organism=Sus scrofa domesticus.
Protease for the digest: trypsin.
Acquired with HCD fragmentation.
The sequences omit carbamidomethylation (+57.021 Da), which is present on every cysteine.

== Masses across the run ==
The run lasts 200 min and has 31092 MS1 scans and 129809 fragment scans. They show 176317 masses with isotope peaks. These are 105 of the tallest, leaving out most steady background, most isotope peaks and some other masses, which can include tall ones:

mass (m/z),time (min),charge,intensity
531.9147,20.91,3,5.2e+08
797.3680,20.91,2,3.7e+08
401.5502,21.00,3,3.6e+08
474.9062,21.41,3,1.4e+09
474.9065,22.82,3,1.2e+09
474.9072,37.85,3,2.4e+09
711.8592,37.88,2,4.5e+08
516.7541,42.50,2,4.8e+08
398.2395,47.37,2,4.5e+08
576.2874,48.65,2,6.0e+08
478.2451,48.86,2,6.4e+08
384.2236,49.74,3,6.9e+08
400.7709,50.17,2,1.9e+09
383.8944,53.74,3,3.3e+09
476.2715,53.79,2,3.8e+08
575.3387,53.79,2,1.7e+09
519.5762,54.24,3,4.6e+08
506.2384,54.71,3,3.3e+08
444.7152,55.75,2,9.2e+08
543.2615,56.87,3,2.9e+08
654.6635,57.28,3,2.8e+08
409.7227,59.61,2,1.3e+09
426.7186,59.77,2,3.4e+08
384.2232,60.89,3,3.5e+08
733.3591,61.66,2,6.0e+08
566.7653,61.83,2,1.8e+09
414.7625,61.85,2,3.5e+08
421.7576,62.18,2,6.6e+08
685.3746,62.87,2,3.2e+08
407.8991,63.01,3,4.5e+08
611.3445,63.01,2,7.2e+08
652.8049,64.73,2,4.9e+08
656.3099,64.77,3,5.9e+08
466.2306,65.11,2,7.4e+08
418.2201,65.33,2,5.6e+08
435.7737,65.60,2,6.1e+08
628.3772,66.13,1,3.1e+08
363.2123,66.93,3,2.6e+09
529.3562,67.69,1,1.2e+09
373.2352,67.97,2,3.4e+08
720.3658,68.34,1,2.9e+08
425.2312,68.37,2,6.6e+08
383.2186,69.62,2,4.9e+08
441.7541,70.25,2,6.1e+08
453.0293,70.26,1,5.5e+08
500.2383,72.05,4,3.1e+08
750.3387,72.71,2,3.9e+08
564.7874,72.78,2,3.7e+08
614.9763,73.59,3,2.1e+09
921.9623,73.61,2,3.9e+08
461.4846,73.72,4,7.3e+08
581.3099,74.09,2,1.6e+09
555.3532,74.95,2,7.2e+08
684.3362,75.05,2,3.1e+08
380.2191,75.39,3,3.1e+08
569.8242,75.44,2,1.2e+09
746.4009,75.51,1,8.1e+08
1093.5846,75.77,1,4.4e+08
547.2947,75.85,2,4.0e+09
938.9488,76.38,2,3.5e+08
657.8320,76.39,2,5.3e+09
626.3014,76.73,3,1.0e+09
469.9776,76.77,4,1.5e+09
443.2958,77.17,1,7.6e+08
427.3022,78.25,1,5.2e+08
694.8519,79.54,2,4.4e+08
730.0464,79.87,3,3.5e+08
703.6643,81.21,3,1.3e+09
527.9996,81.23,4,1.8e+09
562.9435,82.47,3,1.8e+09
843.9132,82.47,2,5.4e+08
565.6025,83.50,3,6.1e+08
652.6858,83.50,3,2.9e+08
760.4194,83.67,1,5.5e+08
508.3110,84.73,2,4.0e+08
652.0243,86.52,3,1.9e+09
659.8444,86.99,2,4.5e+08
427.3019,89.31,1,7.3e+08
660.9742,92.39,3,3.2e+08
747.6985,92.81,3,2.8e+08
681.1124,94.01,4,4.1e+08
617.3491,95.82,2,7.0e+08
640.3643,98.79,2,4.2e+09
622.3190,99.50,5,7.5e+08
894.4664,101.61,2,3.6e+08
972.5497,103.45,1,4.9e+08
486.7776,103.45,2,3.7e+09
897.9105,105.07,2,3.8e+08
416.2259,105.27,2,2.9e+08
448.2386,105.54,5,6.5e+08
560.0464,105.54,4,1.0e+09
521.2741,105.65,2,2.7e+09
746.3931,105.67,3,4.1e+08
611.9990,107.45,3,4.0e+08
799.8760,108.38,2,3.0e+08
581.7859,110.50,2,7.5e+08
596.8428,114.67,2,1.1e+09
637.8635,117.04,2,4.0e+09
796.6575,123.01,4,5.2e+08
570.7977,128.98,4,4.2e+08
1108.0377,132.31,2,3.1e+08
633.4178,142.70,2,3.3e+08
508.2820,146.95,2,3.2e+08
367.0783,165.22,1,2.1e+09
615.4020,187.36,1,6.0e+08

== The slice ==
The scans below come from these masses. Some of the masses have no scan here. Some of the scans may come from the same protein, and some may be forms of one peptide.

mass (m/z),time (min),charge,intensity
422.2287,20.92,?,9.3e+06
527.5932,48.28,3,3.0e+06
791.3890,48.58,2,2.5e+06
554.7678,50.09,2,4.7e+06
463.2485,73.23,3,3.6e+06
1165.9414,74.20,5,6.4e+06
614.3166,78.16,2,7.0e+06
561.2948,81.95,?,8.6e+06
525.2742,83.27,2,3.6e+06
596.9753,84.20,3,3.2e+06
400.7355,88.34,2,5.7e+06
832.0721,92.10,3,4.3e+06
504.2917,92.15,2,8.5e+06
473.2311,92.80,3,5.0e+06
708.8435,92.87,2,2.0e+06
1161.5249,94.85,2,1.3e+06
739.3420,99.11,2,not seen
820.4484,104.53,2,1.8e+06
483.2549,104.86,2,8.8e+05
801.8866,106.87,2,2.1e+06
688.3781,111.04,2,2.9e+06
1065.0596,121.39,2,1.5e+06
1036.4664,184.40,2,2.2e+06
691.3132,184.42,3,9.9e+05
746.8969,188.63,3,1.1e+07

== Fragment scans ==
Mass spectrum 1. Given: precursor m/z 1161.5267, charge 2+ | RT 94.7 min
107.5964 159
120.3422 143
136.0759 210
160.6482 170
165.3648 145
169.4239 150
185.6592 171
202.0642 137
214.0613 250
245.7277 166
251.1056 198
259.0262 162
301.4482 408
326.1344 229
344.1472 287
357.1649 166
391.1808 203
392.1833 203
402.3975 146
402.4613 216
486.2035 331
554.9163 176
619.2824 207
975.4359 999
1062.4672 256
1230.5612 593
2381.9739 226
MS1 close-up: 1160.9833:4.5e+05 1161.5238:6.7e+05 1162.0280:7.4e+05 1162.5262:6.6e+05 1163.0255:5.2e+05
Peak annotations: 136.0759 imm(Y); 326.1344 b3-H2O; 344.1472 b3; 391.1808 y3; 619.2824 y5; 975.4359 y8; 1062.4672 y9; 1230.5612 y11
Proposed peptide: EVDYLETQNPASPCVEVDEK, 0.90
Protein: Olfactomedin like 3 (OLFML3, H6UWK6)

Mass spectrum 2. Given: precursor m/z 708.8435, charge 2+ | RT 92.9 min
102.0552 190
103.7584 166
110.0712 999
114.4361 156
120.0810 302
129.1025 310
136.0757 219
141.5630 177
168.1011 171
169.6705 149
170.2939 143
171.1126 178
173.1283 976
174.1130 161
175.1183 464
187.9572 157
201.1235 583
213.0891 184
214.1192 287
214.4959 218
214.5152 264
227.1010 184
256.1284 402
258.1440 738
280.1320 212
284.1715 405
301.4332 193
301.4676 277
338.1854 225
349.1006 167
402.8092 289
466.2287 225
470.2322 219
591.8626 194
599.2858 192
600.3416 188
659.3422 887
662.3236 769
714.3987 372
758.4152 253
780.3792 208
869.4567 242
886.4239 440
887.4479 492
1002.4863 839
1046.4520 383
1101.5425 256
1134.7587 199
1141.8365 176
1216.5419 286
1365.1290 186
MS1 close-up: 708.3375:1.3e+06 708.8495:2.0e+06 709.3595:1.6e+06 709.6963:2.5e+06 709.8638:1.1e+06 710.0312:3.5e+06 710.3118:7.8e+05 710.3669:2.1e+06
Peak annotations: 102.0552 imm(E); 110.0712 imm(H); 129.1025 y1-H2O; 173.1283 a2; 201.1235 b2; 258.1440 b3; 284.1715 y2; 349.1006 int CGM; 599.2858 y4; 886.4239 y7; 1046.4520 y8; 1216.5419 y10
Proposed peptide: SLGLCGMVWEHK, 0.99
Protein: Complement factor B (CFB, Q03710)

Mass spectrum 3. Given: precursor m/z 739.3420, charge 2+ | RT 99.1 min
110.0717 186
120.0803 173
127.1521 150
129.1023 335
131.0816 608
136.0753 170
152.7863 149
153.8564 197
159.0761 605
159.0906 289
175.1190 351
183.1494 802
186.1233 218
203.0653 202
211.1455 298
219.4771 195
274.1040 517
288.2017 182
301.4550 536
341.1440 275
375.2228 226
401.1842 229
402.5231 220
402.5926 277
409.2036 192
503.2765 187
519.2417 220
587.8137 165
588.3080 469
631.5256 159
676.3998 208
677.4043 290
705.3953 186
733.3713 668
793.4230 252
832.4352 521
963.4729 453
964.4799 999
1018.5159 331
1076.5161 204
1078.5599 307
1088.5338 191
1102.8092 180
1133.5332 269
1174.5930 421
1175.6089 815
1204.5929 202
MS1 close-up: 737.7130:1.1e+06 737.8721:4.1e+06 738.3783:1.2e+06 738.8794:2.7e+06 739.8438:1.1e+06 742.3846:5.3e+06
Peak annotations: 129.1023 y1-H2O; 131.0816 a2; 159.0761 b2; 159.0906 imm(W); 274.1040 b3; 375.2228 y3; 401.1842 int DWV; 503.2765 y4; 733.3713 y6; 832.4352 y7; 1018.5159 y8; 1133.5332 y9; 1204.5929 y10
Proposed peptide: SADADWVTEQLDK, 0.99
Protein: Complement factor B (CFB, Q03710)

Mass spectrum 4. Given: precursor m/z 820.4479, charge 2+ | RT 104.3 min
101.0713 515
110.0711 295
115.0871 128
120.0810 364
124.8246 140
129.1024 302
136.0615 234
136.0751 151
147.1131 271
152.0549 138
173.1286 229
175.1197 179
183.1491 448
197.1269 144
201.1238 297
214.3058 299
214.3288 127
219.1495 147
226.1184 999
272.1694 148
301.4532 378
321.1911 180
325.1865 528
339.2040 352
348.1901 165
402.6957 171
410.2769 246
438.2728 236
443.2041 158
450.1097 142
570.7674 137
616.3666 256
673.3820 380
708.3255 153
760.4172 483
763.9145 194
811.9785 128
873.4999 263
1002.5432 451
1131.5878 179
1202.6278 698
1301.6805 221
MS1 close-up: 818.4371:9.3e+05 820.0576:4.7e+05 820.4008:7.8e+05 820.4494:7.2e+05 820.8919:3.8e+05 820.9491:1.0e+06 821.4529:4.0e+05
Peak annotations: 101.0713 imm(Q); 129.1024 y1-H2O; 147.1131 y1; 183.1491 a2; 201.1238 y2-NH3; 226.1184 int PQ; 321.1911 b3-H2O; 325.1865 int PQV; 339.2040 b3; 410.2769 a4; 438.2728 b4; 616.3666 y6; 673.3820 y7; 760.4172 y8; 763.9145 y15++; 873.4999 y9; 1002.5432 y10; 1131.5878 y11; 1202.6278 y12; 1301.6805 y13
Proposed peptide: LPQVAEEISGPLTSAK, 0.99
Protein: Flotillin-1 (FLOT1, Q767L6)

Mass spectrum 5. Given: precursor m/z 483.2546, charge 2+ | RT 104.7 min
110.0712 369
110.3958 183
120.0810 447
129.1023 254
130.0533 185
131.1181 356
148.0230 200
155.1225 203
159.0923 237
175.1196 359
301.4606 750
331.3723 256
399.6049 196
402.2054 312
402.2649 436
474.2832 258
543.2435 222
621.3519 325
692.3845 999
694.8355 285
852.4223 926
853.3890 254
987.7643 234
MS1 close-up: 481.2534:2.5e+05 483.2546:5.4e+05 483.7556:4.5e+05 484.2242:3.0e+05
Peak annotations: 120.0810 imm(F); 159.0923 imm(W); 175.1196 y1; 474.2832 y3; 621.3519 y4; 692.3845 y5; 852.4223 y6
Proposed peptide: ICAFLWR, 0.99
Protein: Actin filament-associated protein 1-like 2 (A0A8D1MTR5)

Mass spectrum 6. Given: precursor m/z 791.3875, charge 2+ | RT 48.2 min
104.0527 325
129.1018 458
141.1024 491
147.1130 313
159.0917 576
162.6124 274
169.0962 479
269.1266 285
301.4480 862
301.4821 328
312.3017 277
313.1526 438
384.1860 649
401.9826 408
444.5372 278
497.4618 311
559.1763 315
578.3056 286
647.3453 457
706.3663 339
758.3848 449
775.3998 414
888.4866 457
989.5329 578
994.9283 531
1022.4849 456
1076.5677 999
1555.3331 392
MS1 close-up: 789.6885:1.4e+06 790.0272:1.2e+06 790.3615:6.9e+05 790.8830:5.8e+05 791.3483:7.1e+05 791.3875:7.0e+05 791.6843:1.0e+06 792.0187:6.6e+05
Peak annotations: 129.1018 y1-H2O; 147.1130 y1; 159.0917 imm(W); 647.3453 y5; 758.3848 y6-NH3; 775.3998 y6; 888.4866 y7; 989.5329 y8; 1076.5677 y9
Proposed peptide: SSGSWSTLQTQDRK via the M+1 peak, 0.90
Protein: Complement factor B (CFB, Q03710)

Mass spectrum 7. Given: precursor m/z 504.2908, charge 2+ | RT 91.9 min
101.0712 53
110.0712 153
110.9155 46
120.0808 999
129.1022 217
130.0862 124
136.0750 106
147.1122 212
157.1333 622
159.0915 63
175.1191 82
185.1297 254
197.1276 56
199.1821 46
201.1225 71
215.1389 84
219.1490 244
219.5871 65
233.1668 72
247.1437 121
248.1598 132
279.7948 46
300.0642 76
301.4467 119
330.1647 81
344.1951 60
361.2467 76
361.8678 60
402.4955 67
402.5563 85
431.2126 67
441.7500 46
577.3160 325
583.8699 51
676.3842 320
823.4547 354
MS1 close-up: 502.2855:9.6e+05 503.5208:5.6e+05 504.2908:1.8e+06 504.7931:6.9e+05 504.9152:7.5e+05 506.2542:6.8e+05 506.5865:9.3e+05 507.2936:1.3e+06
Peak annotations: 120.0808 imm(F); 129.1022 y1-H2O; 130.0862 y1-NH3; 147.1122 y1; 157.1333 a2; 185.1297 b2; 197.1276 int LT-H2O; 215.1389 int LT; 219.1490 int FV-CO; 247.1437 int FV; 248.1598 y2; 330.1647 int SEL; 361.2467 y3; 431.2126 int SELT; 577.3160 y5; 676.3842 y6; 823.4547 y7
Proposed peptide: ALFVSELTK, 0.99
Protein: Complement factor B (CFB, Q03710)

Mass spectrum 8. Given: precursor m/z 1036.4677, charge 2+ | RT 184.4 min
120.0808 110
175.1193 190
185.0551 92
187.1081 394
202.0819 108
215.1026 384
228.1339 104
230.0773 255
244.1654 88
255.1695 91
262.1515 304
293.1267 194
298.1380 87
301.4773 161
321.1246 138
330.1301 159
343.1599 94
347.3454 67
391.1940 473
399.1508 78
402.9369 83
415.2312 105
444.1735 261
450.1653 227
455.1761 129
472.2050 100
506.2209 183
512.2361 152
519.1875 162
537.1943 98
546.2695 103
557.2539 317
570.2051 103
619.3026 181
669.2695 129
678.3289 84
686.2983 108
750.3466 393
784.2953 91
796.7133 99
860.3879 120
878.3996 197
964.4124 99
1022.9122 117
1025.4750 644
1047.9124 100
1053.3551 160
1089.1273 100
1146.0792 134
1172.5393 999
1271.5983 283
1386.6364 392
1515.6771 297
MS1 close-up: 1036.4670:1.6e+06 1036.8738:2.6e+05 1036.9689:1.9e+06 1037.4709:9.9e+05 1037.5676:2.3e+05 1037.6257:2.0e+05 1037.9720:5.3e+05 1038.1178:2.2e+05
Peak annotations: 120.0808 imm(F); 175.1193 y1; 187.1081 a2; 202.0819 int DN-CO; 215.1026 b2; 228.1339 int NL; 230.0773 int DN; 262.1515 y2; 330.1301 b3; 343.1599 int DNL; 391.1940 y3; 444.1735 b4; 472.2050 int DNLE; 506.2209 y4; 557.2539 b5; 619.3026 y5; 669.2695 b6-NH3; 686.2983 b6; 750.3466 y6; 784.2953 b7-NH3; 860.3879 y7-H2O; 878.3996 y7; 1025.4750 y8; 1172.5393 y9; 1271.5983 y10; 1386.6364 y11; 1515.6771 y12
Proposed peptide: DVDNLEDVFFQMLDESR, 0.99
Protein: Complement factor B (CFB, Q03710)

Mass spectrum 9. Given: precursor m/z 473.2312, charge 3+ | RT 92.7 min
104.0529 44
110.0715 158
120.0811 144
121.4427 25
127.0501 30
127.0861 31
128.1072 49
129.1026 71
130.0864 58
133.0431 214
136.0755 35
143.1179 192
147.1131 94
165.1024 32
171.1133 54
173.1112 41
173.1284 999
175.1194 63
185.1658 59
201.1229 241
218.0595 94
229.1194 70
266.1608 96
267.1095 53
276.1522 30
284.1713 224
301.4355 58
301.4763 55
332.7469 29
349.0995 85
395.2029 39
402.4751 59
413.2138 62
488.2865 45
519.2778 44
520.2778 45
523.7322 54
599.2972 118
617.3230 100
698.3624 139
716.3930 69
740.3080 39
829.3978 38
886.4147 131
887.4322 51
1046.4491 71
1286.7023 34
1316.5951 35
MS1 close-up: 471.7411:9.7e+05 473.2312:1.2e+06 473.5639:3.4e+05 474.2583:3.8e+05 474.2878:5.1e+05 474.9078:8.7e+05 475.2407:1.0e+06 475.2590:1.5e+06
Peak annotations: 104.0529 imm(M); 110.0715 imm(H); 129.1026 y1-H2O; 130.0864 y1-NH3; 133.0431 imm(C(cam)); 143.1179 int LG-CO; 147.1131 y1; 171.1133 int LG; 173.1284 a2; 201.1229 b2; 218.0595 int CG; 266.1608 y2-H2O; 267.1095 int EH; 284.1713 y2; 349.0995 int CGM; 395.2029 y3-H2O; 413.2138 y3; 523.7322 y8++; 599.2972 y4; 698.3624 y5; 829.3978 y6; 886.4147 y7; 1046.4491 y8
Proposed peptide: SLGLCGMVWEHK via the M+1 peak, 0.99
Protein: Complement factor B (CFB, Q03710)

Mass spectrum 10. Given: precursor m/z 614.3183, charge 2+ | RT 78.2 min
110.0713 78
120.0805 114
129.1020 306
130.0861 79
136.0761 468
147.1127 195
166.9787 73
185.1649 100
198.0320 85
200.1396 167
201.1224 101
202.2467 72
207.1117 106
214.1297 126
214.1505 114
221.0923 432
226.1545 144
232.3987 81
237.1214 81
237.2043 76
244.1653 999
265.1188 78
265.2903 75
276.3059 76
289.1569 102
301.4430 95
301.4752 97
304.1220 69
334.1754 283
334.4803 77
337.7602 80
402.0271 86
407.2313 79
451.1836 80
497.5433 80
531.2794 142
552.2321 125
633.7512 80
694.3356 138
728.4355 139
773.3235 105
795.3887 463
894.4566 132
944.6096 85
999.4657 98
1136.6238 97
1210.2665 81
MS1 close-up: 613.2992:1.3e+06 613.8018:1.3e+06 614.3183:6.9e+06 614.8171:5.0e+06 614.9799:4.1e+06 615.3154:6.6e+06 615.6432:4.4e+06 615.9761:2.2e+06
Peak annotations: 129.1020 y1-H2O; 130.0861 y1-NH3; 136.0761 imm(Y); 147.1127 y1; 201.1224 int VT; 221.0923 b2; 226.1545 y2-H2O; 237.1214 int TY-CO; 244.1653 y2; 265.1188 int TY; 334.1754 b3; 451.1836 int YATD; 531.2794 y5; 694.3356 y6; 795.3887 y7; 894.4566 y8
Proposed peptide: YGLVTYATDPK, 0.99
Protein: Complement factor B (CFB, Q03710)

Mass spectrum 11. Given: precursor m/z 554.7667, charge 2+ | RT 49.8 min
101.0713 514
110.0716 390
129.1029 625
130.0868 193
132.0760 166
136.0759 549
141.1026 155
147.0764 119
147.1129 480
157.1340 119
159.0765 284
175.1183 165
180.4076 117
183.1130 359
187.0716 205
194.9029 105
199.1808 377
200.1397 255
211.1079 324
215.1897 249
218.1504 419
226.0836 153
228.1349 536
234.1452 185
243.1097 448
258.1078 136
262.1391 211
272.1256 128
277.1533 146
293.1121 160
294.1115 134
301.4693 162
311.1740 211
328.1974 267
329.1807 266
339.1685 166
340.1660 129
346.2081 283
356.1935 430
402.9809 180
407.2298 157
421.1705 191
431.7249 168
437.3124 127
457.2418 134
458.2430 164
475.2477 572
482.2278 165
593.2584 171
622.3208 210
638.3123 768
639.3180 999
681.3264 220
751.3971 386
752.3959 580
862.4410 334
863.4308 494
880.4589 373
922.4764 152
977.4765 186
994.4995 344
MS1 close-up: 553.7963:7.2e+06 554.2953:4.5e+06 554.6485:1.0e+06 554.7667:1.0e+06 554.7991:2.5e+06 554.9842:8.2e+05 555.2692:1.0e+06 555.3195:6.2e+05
Peak annotations: 101.0713 imm(Q); 129.1029 y1-H2O; 130.0868 y1-NH3; 136.0759 imm(Y); 147.1129 y1; 159.0765 a2; 187.0716 b2; 262.1391 y2; 482.2278 y4; 593.2584 y5-NH3; 681.3264 y6; 922.4764 y8
Proposed peptide: DALQAQGYDK, 0.98
Protein: a variant or close relative of Complement factor B (CFB, Q03710)
Looks chimeric with: INQLYEQAK, charge 2, m/z 553.80; its peaks: 218.1504 y2; 228.1349 b2; 346.2081 y3; 356.1935 b3; 638.3123 y5; 751.3971 y6

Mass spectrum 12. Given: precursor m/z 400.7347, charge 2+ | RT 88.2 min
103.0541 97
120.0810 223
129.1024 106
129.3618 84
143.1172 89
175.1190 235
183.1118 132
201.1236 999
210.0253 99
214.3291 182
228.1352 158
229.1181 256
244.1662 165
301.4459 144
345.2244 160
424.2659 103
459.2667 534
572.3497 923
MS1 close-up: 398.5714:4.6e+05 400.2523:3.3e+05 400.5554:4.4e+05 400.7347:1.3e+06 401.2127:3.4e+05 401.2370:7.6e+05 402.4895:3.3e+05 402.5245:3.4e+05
Peak annotations: 175.1190 y1; 201.1236 a2; 228.1352 int LN; 229.1181 b2; 345.2244 y3; 459.2667 y4; 572.3497 y5
Proposed peptide: DLLNIGR, 0.95
Protein: Complement factor B (CFB, Q03710)

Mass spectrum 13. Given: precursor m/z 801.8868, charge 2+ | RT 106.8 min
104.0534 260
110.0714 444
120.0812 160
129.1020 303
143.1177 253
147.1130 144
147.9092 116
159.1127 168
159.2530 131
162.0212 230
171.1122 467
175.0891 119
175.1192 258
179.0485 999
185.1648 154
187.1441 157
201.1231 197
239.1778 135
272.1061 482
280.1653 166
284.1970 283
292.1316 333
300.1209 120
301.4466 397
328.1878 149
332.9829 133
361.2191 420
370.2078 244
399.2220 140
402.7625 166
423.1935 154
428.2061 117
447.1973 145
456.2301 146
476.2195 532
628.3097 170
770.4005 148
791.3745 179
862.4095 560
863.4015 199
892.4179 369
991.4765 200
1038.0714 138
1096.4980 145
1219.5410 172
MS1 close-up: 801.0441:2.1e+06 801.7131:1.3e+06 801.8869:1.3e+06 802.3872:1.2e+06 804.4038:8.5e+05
Peak annotations: 143.1177 a2; 171.1122 b2; 179.0485 y1; 292.1316 y2; 370.2078 int GIQA; 476.2195 y4; 770.4005 b8
Proposed peptide: AVTEGIQAVEEPSIC, 0.90
Protein: NADH-ubiquinone oxidoreductase 75 kDa subunit, mitochondrial (NDUFS1, A0A8D1AAL8)

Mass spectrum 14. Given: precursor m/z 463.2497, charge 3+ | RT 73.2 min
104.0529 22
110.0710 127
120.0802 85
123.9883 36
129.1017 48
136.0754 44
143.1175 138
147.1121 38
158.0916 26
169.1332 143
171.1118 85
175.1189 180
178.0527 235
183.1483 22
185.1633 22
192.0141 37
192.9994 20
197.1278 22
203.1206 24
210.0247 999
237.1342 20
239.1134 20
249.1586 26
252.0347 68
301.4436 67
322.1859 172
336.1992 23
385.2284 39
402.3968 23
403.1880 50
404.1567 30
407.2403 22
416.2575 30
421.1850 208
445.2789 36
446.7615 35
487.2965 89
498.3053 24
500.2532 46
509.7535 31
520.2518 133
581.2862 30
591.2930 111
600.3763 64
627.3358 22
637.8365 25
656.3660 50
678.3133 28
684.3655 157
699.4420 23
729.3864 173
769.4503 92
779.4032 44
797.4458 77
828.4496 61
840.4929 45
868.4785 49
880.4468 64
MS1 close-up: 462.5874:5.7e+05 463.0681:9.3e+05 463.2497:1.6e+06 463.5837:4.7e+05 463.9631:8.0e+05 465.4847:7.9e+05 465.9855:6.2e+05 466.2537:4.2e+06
Peak annotations: 104.0529 imm(M); 158.0916 y1-NH3; 175.1189 y1; 404.1567 y3-NH3; 421.1850 y3; 498.3053 b4; 520.2518 y4; 581.2862 y10++; 591.2930 y5; 627.3358 b5; 637.8365 y11++; 656.3660 a6; 684.3655 b6; 769.4503 a7; 797.4458 b7; 840.4929 a8; 868.4785 b8
Proposed peptide: LIRDEGLAVMDR, 0.99
Protein: Aspartyl/asparaginyl beta-hydroxylase (ASPH, A0A8D0UPP9)

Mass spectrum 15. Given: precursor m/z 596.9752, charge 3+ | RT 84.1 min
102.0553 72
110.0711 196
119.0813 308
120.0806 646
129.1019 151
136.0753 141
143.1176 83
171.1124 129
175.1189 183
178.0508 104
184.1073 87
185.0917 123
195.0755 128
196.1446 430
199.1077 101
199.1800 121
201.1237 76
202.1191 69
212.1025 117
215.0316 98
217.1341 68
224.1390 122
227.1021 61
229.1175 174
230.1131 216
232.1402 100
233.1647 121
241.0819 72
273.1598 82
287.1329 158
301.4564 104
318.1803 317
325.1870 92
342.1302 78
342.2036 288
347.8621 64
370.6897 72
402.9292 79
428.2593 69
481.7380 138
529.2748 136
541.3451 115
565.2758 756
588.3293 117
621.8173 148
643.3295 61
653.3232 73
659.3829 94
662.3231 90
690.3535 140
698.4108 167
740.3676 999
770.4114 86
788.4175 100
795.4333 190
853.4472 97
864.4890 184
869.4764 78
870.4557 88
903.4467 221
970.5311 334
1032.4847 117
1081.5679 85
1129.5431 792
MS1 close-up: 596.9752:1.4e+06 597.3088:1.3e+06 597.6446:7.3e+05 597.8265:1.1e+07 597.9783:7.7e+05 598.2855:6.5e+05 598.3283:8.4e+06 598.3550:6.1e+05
Peak annotations: 102.0553 imm(E); 120.0806 imm(F); 129.1019 y1-H2O; 202.1191 a2; 212.1025 b2-H2O; 230.1131 b2; 287.1329 b3; 318.1803 int GLF; 342.1302 int PED; 529.2748 b5-H2O; 565.2758 y9++; 621.8173 y10++; 659.3829 y5; 770.4114 y6-H2O; 788.4175 y6; 903.4467 y7; 1032.4847 y8; 1129.5431 y9
Proposed peptide: TQGLFLPEDENLREK, 0.99
Protein: Aspartyl/asparaginyl beta-hydroxylase (ASPH, A0A8D0UPP9)

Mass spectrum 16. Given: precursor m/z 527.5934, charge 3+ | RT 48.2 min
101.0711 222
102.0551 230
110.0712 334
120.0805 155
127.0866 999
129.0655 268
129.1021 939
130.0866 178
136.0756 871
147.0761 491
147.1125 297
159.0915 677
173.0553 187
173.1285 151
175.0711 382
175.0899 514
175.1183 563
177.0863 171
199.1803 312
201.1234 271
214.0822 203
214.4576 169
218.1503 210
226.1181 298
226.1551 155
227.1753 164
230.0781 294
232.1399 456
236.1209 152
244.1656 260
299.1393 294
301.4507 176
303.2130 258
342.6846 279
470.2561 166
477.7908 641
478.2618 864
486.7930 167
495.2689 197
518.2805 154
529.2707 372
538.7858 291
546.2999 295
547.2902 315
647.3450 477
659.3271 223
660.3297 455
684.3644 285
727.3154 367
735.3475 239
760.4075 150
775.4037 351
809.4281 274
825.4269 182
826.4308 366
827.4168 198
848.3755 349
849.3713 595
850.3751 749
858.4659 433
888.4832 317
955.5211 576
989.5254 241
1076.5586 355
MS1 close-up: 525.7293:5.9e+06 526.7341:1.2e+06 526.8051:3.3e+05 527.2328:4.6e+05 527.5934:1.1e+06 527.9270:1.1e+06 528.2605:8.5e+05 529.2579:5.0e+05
Peak annotations: 101.0711 imm(Q); 129.1021 y1-H2O; 130.0866 y1-NH3; 147.0761 a2; 147.1125 y1; 159.0915 imm(W); 175.0711 b2; 214.0822 b3-H2O; 303.2130 y2; 495.2689 y8++; 529.2707 y4-NH3; 538.7858 y9++; 546.2999 y4; 647.3450 y5; 775.4037 y6; 888.4832 y7; 989.5254 y8; 1076.5586 y9
Proposed peptide: SSGSWSTLQTQDRK, 0.99
Protein: Complement factor B (CFB, Q03710)

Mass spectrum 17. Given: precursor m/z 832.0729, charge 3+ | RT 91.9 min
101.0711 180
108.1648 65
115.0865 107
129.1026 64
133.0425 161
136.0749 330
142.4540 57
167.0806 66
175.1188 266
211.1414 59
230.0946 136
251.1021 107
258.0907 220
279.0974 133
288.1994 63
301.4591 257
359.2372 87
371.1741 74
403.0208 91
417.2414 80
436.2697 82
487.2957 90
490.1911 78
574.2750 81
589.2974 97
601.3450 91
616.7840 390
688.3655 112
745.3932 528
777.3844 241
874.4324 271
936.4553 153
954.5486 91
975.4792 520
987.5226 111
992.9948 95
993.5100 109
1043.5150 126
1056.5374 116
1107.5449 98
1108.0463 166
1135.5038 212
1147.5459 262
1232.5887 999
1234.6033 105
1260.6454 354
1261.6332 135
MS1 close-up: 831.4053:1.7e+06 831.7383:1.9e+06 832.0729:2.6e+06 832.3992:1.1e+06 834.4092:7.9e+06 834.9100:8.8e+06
Peak annotations: 101.0711 imm(Q); 133.0425 imm(C(cam)); 136.0749 imm(Y); 175.1188 y1; 211.1414 int PI; 230.0946 int PC-CO; 251.1021 a2; 258.0907 int PC; 279.0974 b2; 288.1994 y2; 359.2372 y3; 371.1741 int PIC; 487.2957 y4; 490.1911 b4-H2O; 574.2750 b9++; 601.3450 y5; 616.7840 y11++; 688.3655 y6; 745.3932 y7; 777.3844 b6; 874.4324 b7; 936.4553 y16++; 975.4792 y9; 987.5226 b8; 992.9948 y17++; 1043.5150 y18++; 1107.5449 y19++; 1108.0463 y19++ iso1; 1135.5038 y10; 1147.5459 b9; 1232.5887 y11; 1260.6454 b10
Proposed peptide: YDQTIRPICLPCTEGSNQALR via the M+2 peak, 0.99
Protein: Complement factor B (CFB, Q03710)

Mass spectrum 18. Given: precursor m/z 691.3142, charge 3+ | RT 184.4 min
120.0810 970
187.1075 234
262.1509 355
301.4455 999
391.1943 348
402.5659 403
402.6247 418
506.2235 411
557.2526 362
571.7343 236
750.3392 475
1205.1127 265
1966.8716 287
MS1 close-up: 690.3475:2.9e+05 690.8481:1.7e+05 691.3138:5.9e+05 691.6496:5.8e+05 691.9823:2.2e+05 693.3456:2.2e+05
Same neutral mass as scan 8, in a different charge state and at about the same time. Shared peaks include that scan's b5, y2, y3, y4 and y6.
Peak annotations: 120.0810 imm(F); 187.1075 a2; 262.1509 y2; 391.1943 y3; 506.2235 y4; 557.2526 b5; 750.3392 y6
Proposed peptide: DVDNLEDVFFQMLDESR, 0.90
Protein: Complement factor B (CFB, Q03710)

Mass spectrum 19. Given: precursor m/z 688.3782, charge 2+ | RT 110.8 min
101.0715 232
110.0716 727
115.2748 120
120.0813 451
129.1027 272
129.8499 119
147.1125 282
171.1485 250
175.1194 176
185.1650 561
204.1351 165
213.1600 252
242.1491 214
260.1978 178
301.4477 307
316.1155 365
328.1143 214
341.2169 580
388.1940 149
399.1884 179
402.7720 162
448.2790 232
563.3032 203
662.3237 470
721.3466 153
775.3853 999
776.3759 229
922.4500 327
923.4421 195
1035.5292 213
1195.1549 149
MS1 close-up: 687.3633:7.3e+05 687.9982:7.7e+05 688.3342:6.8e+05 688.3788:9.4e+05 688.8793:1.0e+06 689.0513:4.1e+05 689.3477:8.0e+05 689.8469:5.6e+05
Peak annotations: 101.0715 imm(Q); 120.0813 imm(F); 129.1027 y1-H2O; 147.1125 y1; 185.1650 a2; 213.1600 b2; 242.1491 int QL; 260.1978 y2; 328.1143 int PDD; 341.2169 b3; 388.1940 y7++; 448.2790 y4; 563.3032 y5; 775.3853 y7; 922.4500 y8; 1035.5292 y9
Proposed peptide: LVQLFPDDTSLK, 0.99
Protein: Aspartyl/asparaginyl beta-hydroxylase (ASPH, A0A8D0UPP9)

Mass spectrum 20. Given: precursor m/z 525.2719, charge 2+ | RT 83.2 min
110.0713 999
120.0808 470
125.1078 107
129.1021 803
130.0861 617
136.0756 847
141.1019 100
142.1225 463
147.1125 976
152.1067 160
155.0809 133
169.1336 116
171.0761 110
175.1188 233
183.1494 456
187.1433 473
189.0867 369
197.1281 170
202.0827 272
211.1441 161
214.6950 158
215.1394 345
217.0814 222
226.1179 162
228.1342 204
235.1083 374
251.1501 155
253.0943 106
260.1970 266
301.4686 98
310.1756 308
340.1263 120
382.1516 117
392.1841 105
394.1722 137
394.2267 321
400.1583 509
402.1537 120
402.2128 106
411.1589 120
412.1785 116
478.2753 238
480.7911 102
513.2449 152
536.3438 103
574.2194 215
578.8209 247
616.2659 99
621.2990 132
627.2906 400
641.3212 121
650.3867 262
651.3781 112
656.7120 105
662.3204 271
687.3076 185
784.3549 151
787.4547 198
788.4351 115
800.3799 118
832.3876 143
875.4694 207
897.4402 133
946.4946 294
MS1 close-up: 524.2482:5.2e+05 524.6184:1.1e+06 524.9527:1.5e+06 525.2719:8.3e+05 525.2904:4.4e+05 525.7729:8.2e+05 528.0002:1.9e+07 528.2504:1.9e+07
Peak annotations: 110.0713 imm(H); 120.0808 imm(F); 129.1021 y1-H2O; 130.0861 y1-NH3; 136.0756 imm(Y); 147.1125 y1; 228.1342 int IN; 235.1083 a2; 251.1501 int HI; 310.1756 y2; 382.1516 b3-H2O; 394.2267 y6++; 400.1583 b3; 478.2753 int HINL; 513.2449 b4; 627.2906 b5; 650.3867 y5
Proposed peptide: DFHINLYK, 0.99
Protein: Complement factor B (CFB, Q03710)

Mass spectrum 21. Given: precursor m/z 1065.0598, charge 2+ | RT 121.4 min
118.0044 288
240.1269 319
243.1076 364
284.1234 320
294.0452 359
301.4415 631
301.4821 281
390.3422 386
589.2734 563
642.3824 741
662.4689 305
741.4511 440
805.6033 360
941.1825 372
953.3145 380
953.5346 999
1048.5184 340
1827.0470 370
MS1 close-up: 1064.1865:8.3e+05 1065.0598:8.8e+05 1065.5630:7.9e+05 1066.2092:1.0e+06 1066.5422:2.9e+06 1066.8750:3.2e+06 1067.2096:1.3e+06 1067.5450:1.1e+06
Peak annotations: 284.1234 int PAD; 642.3824 y6; 741.4511 y7; 953.5346 y9
Proposed peptide: AIQTYQEAASLPDVPADLVK, 0.60; else anything else, 0.40
Protein: Aspartyl/asparaginyl beta-hydroxylase (ASPH, A0A8D0UPP9), if the peptide is right

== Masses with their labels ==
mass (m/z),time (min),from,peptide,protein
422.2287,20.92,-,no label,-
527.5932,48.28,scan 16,SSGSWSTLQTQDRK,CFB
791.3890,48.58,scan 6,SSGSWSTLQTQDRK via the M+1 peak,CFB
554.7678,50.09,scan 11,DALQAQGYDK,a variant or close relative of CFB
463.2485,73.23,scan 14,LIRDEGLAVMDR,ASPH
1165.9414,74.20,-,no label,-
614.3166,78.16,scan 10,YGLVTYATDPK,CFB
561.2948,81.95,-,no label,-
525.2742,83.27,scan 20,DFHINLYK,CFB
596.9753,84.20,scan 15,TQGLFLPEDENLREK,ASPH
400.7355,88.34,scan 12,DLLNIGR,CFB
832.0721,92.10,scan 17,YDQTIRPICLPCTEGSNQALR via the M+2 peak,CFB
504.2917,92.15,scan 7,ALFVSELTK,CFB
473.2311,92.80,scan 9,SLGLCGMVWEHK via the M+1 peak,CFB
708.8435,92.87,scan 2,SLGLCGMVWEHK,CFB
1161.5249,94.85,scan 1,EVDYLETQNPASPCVEVDEK,OLFML3
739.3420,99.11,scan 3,SADADWVTEQLDK,CFB
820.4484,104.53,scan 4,LPQVAEEISGPLTSAK,FLOT1
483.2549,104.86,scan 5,ICAFLWR,Actin filament-associated protein 1-like 2 (A0A8D1MTR5)
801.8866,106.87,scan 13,AVTEGIQAVEEPSIC,NDUFS1
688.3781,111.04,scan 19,LVQLFPDDTSLK,ASPH
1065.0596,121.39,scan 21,AIQTYQEAASLPDVPADLVK (uncertain),"ASPH, if the peptide is right"
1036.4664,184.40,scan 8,DVDNLEDVFFQMLDESR,CFB
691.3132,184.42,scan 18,DVDNLEDVFFQMLDESR,CFB
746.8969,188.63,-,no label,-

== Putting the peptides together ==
- Scans 2, 3, 6, 7, 8, 9, 10, 11, 12, 16, 17, 18 and 20: 10 peptides of Complement factor B (CFB, Q03710) or of its close relatives.
- Scans 14, 15 and 19: 3 peptides of Aspartyl/asparaginyl beta-hydroxylase (ASPH, A0A8D0UPP9). These scans cover residues 491-502 and 641-667 of its 803 residues. Scan 21 may belong here too.